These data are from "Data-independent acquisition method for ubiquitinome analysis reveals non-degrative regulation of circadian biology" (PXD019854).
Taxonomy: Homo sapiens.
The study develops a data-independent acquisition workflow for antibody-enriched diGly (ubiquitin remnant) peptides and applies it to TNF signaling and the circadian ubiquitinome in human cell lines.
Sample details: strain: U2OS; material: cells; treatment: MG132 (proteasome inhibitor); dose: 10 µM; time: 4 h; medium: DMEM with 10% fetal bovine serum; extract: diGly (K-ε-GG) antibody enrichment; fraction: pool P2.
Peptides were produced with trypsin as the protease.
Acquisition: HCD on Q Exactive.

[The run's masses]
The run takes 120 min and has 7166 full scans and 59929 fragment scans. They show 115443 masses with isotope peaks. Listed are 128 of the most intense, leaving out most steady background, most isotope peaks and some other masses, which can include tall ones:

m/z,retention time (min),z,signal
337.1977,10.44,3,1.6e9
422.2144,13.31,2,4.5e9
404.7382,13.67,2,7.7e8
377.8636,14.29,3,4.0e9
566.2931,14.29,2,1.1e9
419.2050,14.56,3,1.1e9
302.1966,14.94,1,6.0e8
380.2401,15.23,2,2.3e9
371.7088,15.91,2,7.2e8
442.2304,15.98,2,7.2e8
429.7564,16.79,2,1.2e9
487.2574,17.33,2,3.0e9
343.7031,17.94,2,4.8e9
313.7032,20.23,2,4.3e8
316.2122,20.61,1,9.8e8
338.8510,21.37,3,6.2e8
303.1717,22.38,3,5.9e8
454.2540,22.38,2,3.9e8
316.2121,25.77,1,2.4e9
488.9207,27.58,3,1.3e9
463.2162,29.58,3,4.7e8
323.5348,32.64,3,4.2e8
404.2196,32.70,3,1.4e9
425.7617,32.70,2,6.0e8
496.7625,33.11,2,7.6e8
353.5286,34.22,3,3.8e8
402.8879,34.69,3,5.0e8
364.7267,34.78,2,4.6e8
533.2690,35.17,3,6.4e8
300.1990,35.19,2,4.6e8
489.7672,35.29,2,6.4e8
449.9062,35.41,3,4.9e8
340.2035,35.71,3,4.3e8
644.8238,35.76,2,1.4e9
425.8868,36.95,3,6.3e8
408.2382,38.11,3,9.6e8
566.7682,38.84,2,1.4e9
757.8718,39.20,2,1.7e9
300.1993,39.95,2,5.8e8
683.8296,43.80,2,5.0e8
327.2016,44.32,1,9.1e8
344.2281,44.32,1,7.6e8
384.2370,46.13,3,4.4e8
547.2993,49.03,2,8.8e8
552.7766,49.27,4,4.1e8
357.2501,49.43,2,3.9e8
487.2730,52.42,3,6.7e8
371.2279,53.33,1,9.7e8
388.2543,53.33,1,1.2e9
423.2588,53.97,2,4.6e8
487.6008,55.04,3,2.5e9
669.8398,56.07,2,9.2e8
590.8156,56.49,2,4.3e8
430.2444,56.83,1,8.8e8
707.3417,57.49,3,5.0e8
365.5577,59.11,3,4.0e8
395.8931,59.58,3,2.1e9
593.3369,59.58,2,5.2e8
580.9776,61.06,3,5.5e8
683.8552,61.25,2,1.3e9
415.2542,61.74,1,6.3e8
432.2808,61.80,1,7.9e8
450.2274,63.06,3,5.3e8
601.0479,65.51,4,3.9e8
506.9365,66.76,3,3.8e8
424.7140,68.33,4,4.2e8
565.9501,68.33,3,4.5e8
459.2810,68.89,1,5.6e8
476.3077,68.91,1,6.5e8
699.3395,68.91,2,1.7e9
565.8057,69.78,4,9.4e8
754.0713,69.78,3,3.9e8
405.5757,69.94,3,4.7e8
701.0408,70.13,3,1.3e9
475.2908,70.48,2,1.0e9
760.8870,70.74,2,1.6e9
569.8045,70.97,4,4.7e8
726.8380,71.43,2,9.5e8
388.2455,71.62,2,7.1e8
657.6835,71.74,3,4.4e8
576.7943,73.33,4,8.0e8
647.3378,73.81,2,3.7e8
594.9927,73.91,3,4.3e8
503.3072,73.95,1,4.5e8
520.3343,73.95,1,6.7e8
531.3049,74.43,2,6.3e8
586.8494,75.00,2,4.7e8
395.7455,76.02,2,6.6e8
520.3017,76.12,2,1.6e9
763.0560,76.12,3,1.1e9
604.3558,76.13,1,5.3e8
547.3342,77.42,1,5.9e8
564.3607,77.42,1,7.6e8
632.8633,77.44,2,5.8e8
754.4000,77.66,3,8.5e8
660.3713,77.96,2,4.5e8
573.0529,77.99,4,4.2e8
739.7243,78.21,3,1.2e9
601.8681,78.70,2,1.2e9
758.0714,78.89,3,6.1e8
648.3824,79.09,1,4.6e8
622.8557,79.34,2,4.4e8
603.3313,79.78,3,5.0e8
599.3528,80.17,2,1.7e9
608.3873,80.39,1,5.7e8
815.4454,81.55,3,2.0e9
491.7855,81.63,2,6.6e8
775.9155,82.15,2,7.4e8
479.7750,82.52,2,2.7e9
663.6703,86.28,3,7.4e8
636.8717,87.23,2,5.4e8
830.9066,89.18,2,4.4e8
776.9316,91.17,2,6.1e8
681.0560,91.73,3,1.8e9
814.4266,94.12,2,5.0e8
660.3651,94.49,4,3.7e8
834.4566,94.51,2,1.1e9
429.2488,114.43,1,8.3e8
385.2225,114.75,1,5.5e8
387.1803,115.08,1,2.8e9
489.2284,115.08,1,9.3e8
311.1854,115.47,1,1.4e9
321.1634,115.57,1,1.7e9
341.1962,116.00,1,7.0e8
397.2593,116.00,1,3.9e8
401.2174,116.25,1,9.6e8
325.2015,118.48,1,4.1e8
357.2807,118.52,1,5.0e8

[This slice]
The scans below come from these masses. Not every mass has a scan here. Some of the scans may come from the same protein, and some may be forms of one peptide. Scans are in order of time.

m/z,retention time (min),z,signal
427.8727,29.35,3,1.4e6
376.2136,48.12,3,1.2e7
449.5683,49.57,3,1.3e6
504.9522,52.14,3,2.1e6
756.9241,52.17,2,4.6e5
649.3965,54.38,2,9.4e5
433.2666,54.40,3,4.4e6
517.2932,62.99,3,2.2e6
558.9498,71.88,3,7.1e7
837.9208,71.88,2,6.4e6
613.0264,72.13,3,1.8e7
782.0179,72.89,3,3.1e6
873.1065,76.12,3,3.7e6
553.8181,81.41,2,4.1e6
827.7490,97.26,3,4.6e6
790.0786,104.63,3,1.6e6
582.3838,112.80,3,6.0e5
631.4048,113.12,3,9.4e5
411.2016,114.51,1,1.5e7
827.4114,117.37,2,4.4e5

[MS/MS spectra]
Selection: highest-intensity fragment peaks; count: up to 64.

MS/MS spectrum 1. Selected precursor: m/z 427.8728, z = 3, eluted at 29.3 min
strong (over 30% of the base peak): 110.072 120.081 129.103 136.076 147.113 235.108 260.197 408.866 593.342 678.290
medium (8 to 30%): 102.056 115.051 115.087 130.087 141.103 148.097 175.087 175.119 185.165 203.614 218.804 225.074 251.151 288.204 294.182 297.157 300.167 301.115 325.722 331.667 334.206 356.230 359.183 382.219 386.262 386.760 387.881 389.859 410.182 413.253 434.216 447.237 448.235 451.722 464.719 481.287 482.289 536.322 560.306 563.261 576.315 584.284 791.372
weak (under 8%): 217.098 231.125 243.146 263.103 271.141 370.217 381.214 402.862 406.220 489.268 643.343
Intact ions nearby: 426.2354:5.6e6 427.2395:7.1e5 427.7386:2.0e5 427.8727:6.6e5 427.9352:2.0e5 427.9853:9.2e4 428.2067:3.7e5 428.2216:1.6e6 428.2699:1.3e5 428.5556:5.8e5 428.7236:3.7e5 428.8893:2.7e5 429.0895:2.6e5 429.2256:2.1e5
First choice: [Gln->pyro-Glu]-QK[GG]HLDDC[Carbamidomethyl]LR
Confidence: 99%
Source protein: Calmodulin-lysine N-methyltransferase (CAMKMT, Q7Z624)
Ion assignments: 110.072 (Imm-H), 175.119 (y1), 288.204 (y2), 448.235 (y3), 464.719 (y7++), 563.261 (y4), 678.290 (y5), 791.372 (y6)

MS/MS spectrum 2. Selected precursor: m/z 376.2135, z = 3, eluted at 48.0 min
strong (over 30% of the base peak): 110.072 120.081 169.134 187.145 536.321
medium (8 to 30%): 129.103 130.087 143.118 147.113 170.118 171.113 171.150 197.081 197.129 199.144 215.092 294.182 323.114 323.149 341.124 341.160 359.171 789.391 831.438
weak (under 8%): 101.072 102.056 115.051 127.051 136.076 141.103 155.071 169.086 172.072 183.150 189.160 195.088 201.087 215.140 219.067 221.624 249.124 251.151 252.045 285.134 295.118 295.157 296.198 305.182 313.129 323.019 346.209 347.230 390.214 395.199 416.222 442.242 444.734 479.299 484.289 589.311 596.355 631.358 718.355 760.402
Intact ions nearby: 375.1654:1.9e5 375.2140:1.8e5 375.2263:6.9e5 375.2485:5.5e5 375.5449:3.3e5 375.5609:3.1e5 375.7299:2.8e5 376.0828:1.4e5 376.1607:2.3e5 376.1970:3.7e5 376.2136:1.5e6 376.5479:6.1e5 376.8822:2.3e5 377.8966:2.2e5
First choice: VPVALPEM[Oxidation]VR
Confidence: 35%
Lower-ranked matches: another sequence or form [65%]
Source protein: Spermatogenesis-associated protein 20 (SPATA20, Q8TB22), if the peptide is right
Ion assignments: 102.056 (Imm-E), 169.134 (a2), 197.129 (b2), 296.198 (b3), 416.222 (y7++), 760.402 (y6), 831.438 (y7)

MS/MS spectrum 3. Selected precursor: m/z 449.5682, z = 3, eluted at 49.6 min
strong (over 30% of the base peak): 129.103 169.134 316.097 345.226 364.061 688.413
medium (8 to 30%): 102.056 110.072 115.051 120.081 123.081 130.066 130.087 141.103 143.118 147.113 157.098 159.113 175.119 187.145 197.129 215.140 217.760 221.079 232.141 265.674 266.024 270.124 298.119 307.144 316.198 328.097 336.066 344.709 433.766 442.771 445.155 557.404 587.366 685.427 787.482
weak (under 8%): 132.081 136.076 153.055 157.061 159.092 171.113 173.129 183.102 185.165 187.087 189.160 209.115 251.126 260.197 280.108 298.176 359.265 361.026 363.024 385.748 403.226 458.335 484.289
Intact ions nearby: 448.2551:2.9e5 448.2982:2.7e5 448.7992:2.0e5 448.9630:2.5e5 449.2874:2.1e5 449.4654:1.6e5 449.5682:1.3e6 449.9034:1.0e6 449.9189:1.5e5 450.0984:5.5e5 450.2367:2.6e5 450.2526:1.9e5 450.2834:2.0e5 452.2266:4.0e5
First choice: EWM[Oxidation]PVTK[GG]LGR
Confidence: 99%
Source protein: Small ribosomal subunit protein uS5 (RPS2, P15880)
Ion assignments: 102.056 (a1), 159.092 (Imm-W), 175.119 (y1), 232.141 (y2), 298.119 (b2-H2O), 298.176 (internal PVT), 344.709 (y5++), 345.226 (y3), 433.766 (y7-H2O++), 442.771 (y7++), 445.155 (b3-H2O), 587.366 (y4), 688.413 (y5), 787.482 (y6)

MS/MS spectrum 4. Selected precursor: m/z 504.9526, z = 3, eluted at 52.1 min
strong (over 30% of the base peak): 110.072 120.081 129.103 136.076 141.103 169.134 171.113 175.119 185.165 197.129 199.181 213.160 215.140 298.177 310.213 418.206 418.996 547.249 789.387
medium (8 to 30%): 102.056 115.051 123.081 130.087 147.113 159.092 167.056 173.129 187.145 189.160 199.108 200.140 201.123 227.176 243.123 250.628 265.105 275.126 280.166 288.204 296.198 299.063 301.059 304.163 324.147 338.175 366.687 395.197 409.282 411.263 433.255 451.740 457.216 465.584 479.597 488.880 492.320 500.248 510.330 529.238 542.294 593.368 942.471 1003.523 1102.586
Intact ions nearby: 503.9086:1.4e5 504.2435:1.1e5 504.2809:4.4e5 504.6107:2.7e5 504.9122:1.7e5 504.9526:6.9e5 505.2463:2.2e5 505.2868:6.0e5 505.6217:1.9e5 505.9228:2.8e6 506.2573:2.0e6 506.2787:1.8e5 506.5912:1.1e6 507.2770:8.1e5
First choice: TPVIVTLK[GG]ENER
Confidence: 99%
Source protein: Hypoxia up-regulated protein 1 (HYOU1, Q9Y4L1)
Ion assignments: 102.056 (Imm-E), 171.113 (a2), 175.119 (y1), 199.108 (b2), 280.166 (b3-H2O), 298.177 (b3), 304.163 (y2), 310.213 (internal PVI), 395.197 (y5++), 409.282 (internal PVIV), 411.263 (b4), 418.206 (y3), 451.740 (y6++), 492.320 (b5-H2O), 510.330 (b5), 529.238 (y4-H2O), 547.249 (y4), 593.368 (b6-H2O), 789.387 (y5), 1003.523 (y7), 1102.586 (y8)

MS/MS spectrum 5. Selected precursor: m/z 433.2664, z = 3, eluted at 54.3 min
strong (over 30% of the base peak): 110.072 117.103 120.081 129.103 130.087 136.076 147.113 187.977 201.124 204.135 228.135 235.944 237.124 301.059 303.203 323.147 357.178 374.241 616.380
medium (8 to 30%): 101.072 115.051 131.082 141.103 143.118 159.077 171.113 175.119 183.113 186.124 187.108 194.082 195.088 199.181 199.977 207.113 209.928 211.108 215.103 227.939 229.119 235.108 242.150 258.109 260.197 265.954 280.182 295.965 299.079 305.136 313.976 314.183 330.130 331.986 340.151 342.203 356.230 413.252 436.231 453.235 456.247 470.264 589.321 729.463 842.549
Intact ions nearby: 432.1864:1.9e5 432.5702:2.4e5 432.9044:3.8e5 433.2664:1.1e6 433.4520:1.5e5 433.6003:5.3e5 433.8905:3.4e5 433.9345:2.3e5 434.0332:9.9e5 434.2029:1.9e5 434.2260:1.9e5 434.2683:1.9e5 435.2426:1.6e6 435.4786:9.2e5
First choice: VQEVLLK[GG]AVGK
Confidence: 99%
Source protein: Hypoxia up-regulated protein 1 (HYOU1, Q9Y4L1)
Ion assignments: 101.072 (Imm-Q), 129.103 (y1-H2O), 130.087 (y1-NH3), 147.113 (y1), 186.124 (y2-H2O), 187.108 (y2-NH3), 204.135 (y2), 211.108 (b2-NH3), 228.135 (b2), 303.203 (y3), 340.151 (b3-NH3), 342.203 (internal EVL), 356.230 (y4-H2O), 357.178 (b3), 374.241 (y4), 413.252 (internal K[GG]AV), 456.247 (b4), 470.264 (internal QEVL), 616.380 (y5), 729.463 (y6), 842.549 (y7)

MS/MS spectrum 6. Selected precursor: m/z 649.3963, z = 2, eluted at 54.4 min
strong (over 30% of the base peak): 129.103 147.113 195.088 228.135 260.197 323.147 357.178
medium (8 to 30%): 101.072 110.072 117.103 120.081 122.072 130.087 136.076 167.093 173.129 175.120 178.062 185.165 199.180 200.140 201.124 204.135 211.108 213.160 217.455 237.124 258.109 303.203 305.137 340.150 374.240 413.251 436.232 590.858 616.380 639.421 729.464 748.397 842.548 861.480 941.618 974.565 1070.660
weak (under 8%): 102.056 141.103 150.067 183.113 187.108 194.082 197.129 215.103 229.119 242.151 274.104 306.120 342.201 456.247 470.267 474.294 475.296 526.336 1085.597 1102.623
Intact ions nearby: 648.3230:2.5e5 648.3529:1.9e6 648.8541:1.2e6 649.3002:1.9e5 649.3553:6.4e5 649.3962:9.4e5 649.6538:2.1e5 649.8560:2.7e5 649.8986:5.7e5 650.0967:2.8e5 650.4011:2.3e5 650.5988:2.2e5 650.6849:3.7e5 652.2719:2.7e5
Same neutral mass as scan 5, in a different charge state and at about the same time. Recurring here: scan 5's b4, y1, y2, y3, y4, y5, y6 and y7.
First choice: VQEVLLK[GG]AVGK
Confidence: 99%
Source protein: Hypoxia up-regulated protein 1 (HYOU1, Q9Y4L1)
Ion assignments: 101.072 (Imm-Q), 102.056 (Imm-E), 129.103 (y1-H2O), 130.087 (y1-NH3), 147.113 (y1), 187.108 (y2-NH3), 200.140 (a2), 204.135 (y2), 211.108 (b2-NH3), 228.135 (b2), 303.203 (y3), 340.150 (b3-NH3), 342.201 (internal EVL), 357.178 (b3), 374.240 (y4), 413.251 (internal K[GG]AV), 456.247 (b4), 526.336 (internal LK[GG]AV), 590.858 (y10-H2O++), 616.380 (y5), 729.464 (y6), 842.548 (y7), 941.618 (y8), 1070.660 (y9)

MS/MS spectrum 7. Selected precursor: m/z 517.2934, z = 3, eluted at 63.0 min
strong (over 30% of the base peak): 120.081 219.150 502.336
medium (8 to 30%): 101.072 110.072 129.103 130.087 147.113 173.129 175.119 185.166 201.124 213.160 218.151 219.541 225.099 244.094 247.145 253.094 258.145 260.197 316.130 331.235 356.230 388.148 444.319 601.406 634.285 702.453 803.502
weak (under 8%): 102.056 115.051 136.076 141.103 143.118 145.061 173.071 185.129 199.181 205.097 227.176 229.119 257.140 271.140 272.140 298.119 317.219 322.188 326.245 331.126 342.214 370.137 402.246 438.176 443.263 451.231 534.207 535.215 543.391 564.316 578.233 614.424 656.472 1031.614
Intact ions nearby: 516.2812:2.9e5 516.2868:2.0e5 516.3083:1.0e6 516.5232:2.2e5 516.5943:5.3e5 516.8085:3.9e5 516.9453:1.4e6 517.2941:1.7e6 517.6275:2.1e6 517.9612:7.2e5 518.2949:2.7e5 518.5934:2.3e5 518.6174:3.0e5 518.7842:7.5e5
First choice: VFGSQN[Deamidated]LTTVK[GG]LK
Confidence: 85%
Lower-ranked matches: another sequence or form [15%]
Source protein: Hypoxia up-regulated protein 1 (HYOU1, Q9Y4L1)
Ion assignments: 101.072 (Imm-Q), 120.081 (Imm-F), 129.103 (y1-H2O), 130.087 (y1-NH3), 145.061 (internal GS), 147.113 (y1), 173.129 (internal TV-CO), 201.124 (internal TV), 205.097 (internal FG), 219.150 (a2), 229.119 (internal N[Deamidated]L), 244.094 (internal QN[Deamidated]), 247.145 (b2), 260.197 (y2), 331.126 (internal SQN[Deamidated]), 342.214 (internal VK[GG]), 356.230 (internal K[GG]L), 388.148 (internal GSQN[Deamidated]), 443.263 (internal TVK[GG]), 502.336 (y3), 601.406 (y4), 634.285 (b6), 702.453 (y5), 803.502 (y6), 1031.614 (y8)

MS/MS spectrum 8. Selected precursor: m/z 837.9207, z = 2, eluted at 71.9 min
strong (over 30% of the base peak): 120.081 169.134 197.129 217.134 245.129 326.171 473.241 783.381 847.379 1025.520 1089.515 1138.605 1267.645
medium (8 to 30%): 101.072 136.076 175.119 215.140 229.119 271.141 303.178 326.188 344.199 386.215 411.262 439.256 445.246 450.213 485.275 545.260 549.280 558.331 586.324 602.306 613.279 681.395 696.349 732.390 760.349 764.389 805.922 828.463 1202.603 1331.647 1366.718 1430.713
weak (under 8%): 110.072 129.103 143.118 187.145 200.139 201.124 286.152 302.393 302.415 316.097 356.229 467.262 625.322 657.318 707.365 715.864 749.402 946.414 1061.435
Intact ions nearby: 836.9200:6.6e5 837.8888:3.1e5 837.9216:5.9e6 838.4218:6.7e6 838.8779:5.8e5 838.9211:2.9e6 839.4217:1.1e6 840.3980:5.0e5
First choice: FPVEIK[GG]SFYM[Oxidation]QR
Confidence: 99%
Source protein: Asparagine--tRNA ligase, cytoplasmic (NARS1, O43776)
Ion assignments: 101.072 (Imm-Q), 120.081 (Imm-F), 136.076 (Imm-Y), 169.134 (internal PV-CO), 175.119 (y1), 197.129 (internal PV), 201.124 (internal VE-CO), 217.134 (a2), 229.119 (internal VE), 245.129 (b2), 286.152 (y2-NH3), 303.178 (y2), 326.171 (internal PVE), 326.188 (b3-H2O), 344.199 (b3), 356.229 (internal IK[GG]), 386.215 (y3-CH4SO), 439.256 (internal PVEI), 445.246 (a4), 450.213 (y3), 467.262 (internal EIK[GG]-H2O), 473.241 (b4), 485.275 (internal EIK[GG]), 545.260 (y7++), 549.280 (y4-CH4SO), 558.331 (a5), 586.324 (b5), 613.279 (y4), 657.318 (y9-H2O++), 681.395 (internal PVEIK[GG]), 696.349 (y5-CH4SO), 715.864 (y10++), 732.390 (y11-CH4SO++), 760.349 (y5), 764.389 (y11++), 783.381 (y6-CH4SO), 805.922 (p-CH4SO++), 828.463 (b6), 847.379 (y6), 1025.520 (y7-CH4SO), 1089.515 (y7), 1138.605 (y8-CH4SO), 1202.603 (y8), 1267.645 (y9-CH4SO), 1331.647 (y9), 1366.718 (y10-CH4SO), 1430.713 (y10)

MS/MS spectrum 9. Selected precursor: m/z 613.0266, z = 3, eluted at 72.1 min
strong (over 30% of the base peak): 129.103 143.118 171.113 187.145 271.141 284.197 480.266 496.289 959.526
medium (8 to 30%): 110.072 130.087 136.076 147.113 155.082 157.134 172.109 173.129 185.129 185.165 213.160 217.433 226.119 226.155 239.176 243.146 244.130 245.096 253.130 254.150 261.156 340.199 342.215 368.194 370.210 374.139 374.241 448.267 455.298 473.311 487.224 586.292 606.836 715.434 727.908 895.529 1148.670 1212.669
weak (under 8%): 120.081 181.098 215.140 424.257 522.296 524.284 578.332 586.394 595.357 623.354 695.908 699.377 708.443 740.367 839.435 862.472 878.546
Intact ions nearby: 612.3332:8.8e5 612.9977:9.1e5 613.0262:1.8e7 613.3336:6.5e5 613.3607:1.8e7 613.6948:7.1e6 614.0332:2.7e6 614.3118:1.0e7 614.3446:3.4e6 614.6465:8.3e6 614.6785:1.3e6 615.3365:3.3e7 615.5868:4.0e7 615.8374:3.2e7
First choice: VAIVK[GG]PGVPM[Oxidation]EIVLNK
Confidence: 99%
Source protein: Hypoxia up-regulated protein 1 (HYOU1, Q9Y4L1)
Ion assignments: 129.103 (y1-H2O), 130.087 (y1-NH3), 143.118 (a2), 147.113 (y1), 171.113 (b2), 243.146 (y2-H2O), 244.130 (y2-NH3), 254.150 (internal PGV), 261.156 (y2), 284.197 (b3), 374.139 (internal PM[Oxidation]E), 374.241 (y3), 448.267 (y8-CH4SO++), 455.298 (y4-H2O), 473.311 (y4), 480.266 (y8++), 487.224 (internal PM[Oxidation]EI), 496.289 (internal VK[GG]PG), 586.292 (internal PM[Oxidation]EIV), 586.394 (y5), 606.836 (y11++), 695.908 (y12-CH4SO++), 699.377 (internal PM[Oxidation]EIVL), 715.434 (y6), 727.908 (y12++), 862.472 (y7), 878.546 (b8), 895.529 (y8-CH4SO), 959.526 (y8), 1148.670 (y11-CH4SO), 1212.669 (y11)

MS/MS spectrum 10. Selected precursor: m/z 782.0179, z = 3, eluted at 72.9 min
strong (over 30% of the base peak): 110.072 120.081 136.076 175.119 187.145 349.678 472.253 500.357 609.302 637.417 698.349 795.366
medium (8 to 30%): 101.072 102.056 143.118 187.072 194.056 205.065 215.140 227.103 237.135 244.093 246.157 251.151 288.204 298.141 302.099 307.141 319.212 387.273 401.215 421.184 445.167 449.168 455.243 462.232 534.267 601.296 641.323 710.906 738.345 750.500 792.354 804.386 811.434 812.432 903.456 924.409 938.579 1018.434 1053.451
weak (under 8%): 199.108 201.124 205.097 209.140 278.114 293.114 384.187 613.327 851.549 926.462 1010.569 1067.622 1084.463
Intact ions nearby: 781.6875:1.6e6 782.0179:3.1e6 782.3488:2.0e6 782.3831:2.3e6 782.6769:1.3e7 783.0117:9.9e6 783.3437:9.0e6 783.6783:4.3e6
First choice: K[GG]EDGTFYEFGEDIPEAPER as its M+1 isotope
Confidence: 99%
Source protein: Asparagine--tRNA ligase, cytoplasmic (NARS1, O43776)
Ion assignments: 102.056 (Imm-E), 120.081 (Imm-F), 136.076 (Imm-Y), 175.119 (y1), 298.141 (internal PEA), 302.099 (internal EDG), 349.678 (y6++), 384.187 (y3-NH3), 401.215 (y3), 449.168 (internal FGED), 472.253 (y4), 601.296 (y5), 698.349 (y6), 792.354 (b6), 811.434 (y7), 812.432 (y7 iso1), 926.462 (y8), 1084.463 (b8)

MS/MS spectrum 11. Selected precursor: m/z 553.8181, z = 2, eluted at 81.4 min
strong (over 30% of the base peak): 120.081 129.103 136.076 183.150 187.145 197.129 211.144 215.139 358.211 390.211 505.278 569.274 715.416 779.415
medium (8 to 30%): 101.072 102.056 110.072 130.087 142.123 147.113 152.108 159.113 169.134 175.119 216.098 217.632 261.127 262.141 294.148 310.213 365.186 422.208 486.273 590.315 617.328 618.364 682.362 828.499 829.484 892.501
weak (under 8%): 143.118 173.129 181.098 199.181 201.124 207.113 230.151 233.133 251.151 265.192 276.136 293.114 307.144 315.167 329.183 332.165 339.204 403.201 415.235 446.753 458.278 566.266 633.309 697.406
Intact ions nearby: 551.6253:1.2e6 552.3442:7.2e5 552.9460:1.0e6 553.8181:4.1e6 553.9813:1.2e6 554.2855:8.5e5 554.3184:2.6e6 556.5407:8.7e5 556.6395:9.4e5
First choice: LTLPLFGAM[Oxidation]K
Confidence: 99%
Source protein: Kanadaptin (SLC4A1AP, Q9BWU0)
Ion assignments: 120.081 (Imm-F), 129.103 (y1-H2O), 130.087 (y1-NH3), 147.113 (y1), 183.150 (internal LP-CO), 187.145 (a2), 197.129 (b2-H2O), 211.144 (internal LP), 215.139 (b2), 230.151 (y2-CH4SO), 276.136 (y2-H2O), 294.148 (y2), 310.213 (b3-H2O), 358.211 (y4-CH4SO), 365.186 (y3), 390.211 (y7++), 415.235 (internal PLFG), 422.208 (y4), 446.753 (y8++), 486.273 (internal PLFGA), 505.278 (y5-CH4SO), 569.274 (y5), 618.364 (y6-CH4SO), 633.309 (internal PLFGAM[Oxidation]), 682.362 (y6), 715.416 (y7-CH4SO), 779.415 (y7), 828.499 (y8-CH4SO), 892.501 (y8)

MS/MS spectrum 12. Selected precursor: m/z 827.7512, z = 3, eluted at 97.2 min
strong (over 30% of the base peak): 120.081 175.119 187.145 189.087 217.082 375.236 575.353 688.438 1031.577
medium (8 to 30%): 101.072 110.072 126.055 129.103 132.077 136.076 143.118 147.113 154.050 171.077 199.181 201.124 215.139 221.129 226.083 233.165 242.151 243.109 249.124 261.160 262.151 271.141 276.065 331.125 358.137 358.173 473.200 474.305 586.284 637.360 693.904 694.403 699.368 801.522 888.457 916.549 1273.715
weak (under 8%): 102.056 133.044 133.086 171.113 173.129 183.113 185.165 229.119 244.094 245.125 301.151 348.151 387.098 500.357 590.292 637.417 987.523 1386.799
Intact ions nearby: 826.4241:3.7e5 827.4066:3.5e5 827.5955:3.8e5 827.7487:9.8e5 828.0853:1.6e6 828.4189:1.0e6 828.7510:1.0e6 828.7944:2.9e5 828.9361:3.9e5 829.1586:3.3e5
First choice: SENQDC[Carbamidomethyl]LTFLK[GG]DDIITVISR
Confidence: 99%
Source protein: E3 ubiquitin-protein ligase SH3RF2 (SH3RF2, Q8TEC5)
Ion assignments: 101.072 (Imm-Q), 102.056 (Imm-E), 120.081 (Imm-F), 133.044 (Imm-C(cam)), 173.129 (internal TV-CO), 175.119 (y1), 183.113 (internal TV-H2O), 187.145 (internal LT-CO), 189.087 (a2), 201.124 (internal TV), 215.139 (internal LT), 217.082 (b2), 221.129 (internal TF-CO), 226.083 (internal EN-H2O), 229.119 (internal DI), 233.165 (internal FL-CO), 243.109 (internal NQ), 244.094 (internal EN), 245.125 (y2-NH3), 249.124 (internal TF), 261.160 (internal FL), 262.151 (y2), 276.065 (internal DC[Carbamidomethyl]), 331.125 (b3), 358.137 (internal NQD), 358.173 (internal K[GG]D), 375.236 (y3), 473.200 (internal K[GG]DD), 474.305 (y4), 575.353 (y5), 586.284 (internal LK[GG]DD), 637.360 (y10++), 688.438 (y6), 693.904 (y11++), 694.403 (y11++ iso1), 801.522 (y7), 916.549 (y8), 1031.577 (y9), 1273.715 (y10), 1386.799 (y11)

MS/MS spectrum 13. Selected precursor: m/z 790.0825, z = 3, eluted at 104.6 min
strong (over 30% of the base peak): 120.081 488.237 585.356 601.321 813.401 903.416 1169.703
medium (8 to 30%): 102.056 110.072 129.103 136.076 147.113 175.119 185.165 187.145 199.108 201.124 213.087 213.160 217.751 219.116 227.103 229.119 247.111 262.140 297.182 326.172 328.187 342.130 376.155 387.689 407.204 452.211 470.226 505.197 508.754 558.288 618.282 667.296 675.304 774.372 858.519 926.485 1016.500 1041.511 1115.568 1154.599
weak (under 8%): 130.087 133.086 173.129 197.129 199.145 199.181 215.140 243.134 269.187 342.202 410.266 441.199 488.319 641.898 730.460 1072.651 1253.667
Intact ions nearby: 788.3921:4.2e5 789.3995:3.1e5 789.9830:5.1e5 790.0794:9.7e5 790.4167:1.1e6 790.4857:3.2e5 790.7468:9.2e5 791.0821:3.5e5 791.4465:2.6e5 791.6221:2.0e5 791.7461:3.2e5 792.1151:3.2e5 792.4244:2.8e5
First choice: M[Oxidation]VEEIGVELVVLDLPDLPEDK
Confidence: 99%
Source protein: Hypoxia up-regulated protein 1 (HYOU1, Q9Y4L1)
Ion assignments: 102.056 (Imm-E), 129.103 (y1-H2O), 130.087 (y1-NH3), 147.113 (y1), 185.165 (internal LV-CO), 199.108 (internal PE-CO), 199.145 (internal VV), 201.124 (internal VE-CO), 213.087 (internal PD), 213.160 (internal LV), 215.140 (internal EI-CO), 219.116 (a2), 227.103 (internal PE), 229.119 (internal VE), 243.134 (internal EI), 247.111 (b2), 262.140 (y2), 326.172 (internal DLP), 328.187 (internal VLD), 342.130 (internal PED), 342.202 (internal VEL), 376.155 (b3), 407.204 (y7++), 441.199 (b4-CH4SO), 470.226 (y4-H2O), 488.237 (y4), 505.197 (b4), 601.321 (y5), 618.282 (b5), 667.296 (internal PDLPED), 675.304 (b6), 774.372 (b7), 813.401 (y7), 903.416 (b8), 926.485 (y8), 1016.500 (b9), 1041.511 (y9), 1115.568 (b10), 1154.599 (y10), 1253.667 (y11)

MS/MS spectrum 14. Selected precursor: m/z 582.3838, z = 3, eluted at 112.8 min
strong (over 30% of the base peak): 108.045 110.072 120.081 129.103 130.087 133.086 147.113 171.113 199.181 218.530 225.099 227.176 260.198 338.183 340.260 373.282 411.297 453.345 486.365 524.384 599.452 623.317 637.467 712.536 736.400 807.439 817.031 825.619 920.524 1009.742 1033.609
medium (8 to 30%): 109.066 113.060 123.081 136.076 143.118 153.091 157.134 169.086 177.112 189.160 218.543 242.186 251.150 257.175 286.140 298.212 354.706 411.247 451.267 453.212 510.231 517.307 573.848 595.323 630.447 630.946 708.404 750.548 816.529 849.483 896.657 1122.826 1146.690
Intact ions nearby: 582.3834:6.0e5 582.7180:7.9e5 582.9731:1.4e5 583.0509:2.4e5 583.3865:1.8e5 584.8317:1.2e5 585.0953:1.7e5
First choice: LGDLSHLLAIILLLLK
Confidence: 99%
Source protein: ER lumen protein-retaining receptor 1 (KDELR1, P24390)
Ion assignments: 110.072 (Imm-H), 129.103 (y1-H2O), 130.087 (y1-NH3), 143.118 (a2), 147.113 (y1), 171.113 (b2), 199.181 (internal LL-CO), 225.099 (internal SH), 227.176 (internal LL), 242.186 (y2-H2O), 251.150 (internal HL), 260.198 (y2), 286.140 (b3), 298.212 (internal LLA), 338.183 (internal LSH), 340.260 (internal IIL), 373.282 (y3), 411.297 (internal LLAI), 451.267 (internal LSHL), 453.212 (internal DLSH), 453.345 (internal IILL), 486.365 (y4), 517.307 (b10++), 573.848 (b11++), 595.323 (a6), 599.452 (y5), 623.317 (b6), 630.447 (y11++), 630.946 (y11++ iso1), 708.404 (a7), 712.536 (y6), 736.400 (b7), 816.529 (y15++), 817.031 (y15++ iso1), 825.619 (y7), 849.483 (b8), 896.657 (y8), 920.524 (b9), 1009.742 (y9), 1033.609 (b10), 1122.826 (y10), 1146.690 (b11)

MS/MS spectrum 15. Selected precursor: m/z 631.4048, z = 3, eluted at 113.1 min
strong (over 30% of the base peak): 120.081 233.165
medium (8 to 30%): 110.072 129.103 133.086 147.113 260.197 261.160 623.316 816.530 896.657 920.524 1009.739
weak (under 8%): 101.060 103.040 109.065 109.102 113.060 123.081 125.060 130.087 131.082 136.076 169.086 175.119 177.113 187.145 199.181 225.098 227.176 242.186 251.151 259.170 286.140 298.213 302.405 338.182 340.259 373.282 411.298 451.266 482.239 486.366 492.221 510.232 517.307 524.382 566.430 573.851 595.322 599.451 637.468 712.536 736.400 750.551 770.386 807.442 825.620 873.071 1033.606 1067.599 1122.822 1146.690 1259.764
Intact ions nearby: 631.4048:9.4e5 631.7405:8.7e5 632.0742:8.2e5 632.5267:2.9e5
Against scan 14, this peptide measures about 147.06 Da heavier. The peaks in common include that scan's y4, y5, y6, y7, y8, y9, y10 and y15++. Moved by the same mass: that scan's b6 to 770.386 (b7 here), b9 to 1067.599 (b10 here).
First choice: FLGDLSHLLAIILLLLK
Confidence: 99%
Source protein: ER lumen protein-retaining receptor 1 (KDELR1, P24390)
Ion assignments: 110.072 (Imm-H), 120.081 (Imm-F), 129.103 (y1-H2O), 130.087 (y1-NH3), 147.113 (y1), 187.145 (y3++), 199.181 (internal LL-CO), 225.098 (internal SH), 227.176 (internal LL), 233.165 (a2), 242.186 (y2-H2O), 251.151 (internal HL), 260.197 (y2), 261.160 (b2), 286.140 (internal LGD), 298.213 (internal LLA), 338.182 (internal LSH), 340.259 (internal IIL), 373.282 (y3), 411.298 (internal LLAI), 451.266 (internal LSHL), 486.366 (y4), 599.451 (y5), 712.536 (y6), 770.386 (b7), 816.530 (y15++), 825.620 (y7), 873.071 (y16++), 896.657 (y8), 1009.739 (y9), 1067.599 (b10), 1122.822 (y10)

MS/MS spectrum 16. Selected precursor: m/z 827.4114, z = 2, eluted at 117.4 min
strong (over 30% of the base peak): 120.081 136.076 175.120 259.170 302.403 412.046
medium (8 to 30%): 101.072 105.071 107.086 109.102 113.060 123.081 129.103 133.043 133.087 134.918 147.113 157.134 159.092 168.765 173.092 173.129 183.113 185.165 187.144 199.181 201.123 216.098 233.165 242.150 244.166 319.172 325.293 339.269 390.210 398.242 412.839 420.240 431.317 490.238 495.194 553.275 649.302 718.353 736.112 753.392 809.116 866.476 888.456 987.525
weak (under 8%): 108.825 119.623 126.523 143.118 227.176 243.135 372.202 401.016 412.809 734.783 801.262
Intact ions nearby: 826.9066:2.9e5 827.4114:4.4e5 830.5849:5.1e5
First choice: unknown

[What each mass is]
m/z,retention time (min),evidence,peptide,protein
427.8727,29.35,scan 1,[Gln->pyro-Glu]-QK[GG]HLDDC[Carbamidomethyl]LR,CAMKMT
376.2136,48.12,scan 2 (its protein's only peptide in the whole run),VPVALPEM[Oxidation]VR (only a guess),"SPATA20, if the peptide is right (rests on one peptide)"
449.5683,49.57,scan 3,EWM[Oxidation]PVTK[GG]LGR,RPS2
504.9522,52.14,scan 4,TPVIVTLK[GG]ENER,HYOU1
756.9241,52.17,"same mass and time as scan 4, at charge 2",TPVIVTLK[GG]ENER,HYOU1
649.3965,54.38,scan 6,VQEVLLK[GG]AVGK,HYOU1
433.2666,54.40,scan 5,VQEVLLK[GG]AVGK,HYOU1
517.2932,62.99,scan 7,VFGSQN[Deamidated]LTTVK[GG]LK,HYOU1
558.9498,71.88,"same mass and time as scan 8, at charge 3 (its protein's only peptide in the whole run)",FPVEIK[GG]SFYM[Oxidation]QR,NARS1 (rests on one peptide)
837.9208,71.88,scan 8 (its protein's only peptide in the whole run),FPVEIK[GG]SFYM[Oxidation]QR,NARS1 (rests on one peptide)
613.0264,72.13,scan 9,VAIVK[GG]PGVPM[Oxidation]EIVLNK,HYOU1
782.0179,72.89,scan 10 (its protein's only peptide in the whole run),K[GG]EDGTFYEFGEDIPEAPER as its M+1 isotope,NARS1 (rests on one peptide)
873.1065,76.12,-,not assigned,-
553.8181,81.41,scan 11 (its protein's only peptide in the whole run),LTLPLFGAM[Oxidation]K,SLC4A1AP (rests on one peptide)
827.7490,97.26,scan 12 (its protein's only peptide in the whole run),SENQDC[Carbamidomethyl]LTFLK[GG]DDIITVISR,SH3RF2 (rests on one peptide)
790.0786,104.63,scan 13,M[Oxidation]VEEIGVELVVLDLPDLPEDK,HYOU1
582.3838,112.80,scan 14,LGDLSHLLAIILLLLK,KDELR1
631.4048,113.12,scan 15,FLGDLSHLLAIILLLLK,KDELR1
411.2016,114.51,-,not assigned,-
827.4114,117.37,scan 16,not assigned,-

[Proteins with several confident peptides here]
- Scans 4, 5, 6, 7, 9 and 13: 5 peptides of Hypoxia up-regulated protein 1 (HYOU1, Q9Y4L1). These scans cover residues 47-62, 68-79, 392-402, 510-522 and 695-715 of its 999 residues.
- Scans 8 and 10: 2 peptides of Asparagine--tRNA ligase, cytoplasmic (NARS1, O43776). These scans cover residues 407-425 and 440-451 of its 548 residues.
- Scans 14 and 15: 2 peptides of ER lumen protein-retaining receptor 1 (KDELR1, P24390). These scans cover residues 6-22 of its 212 residues.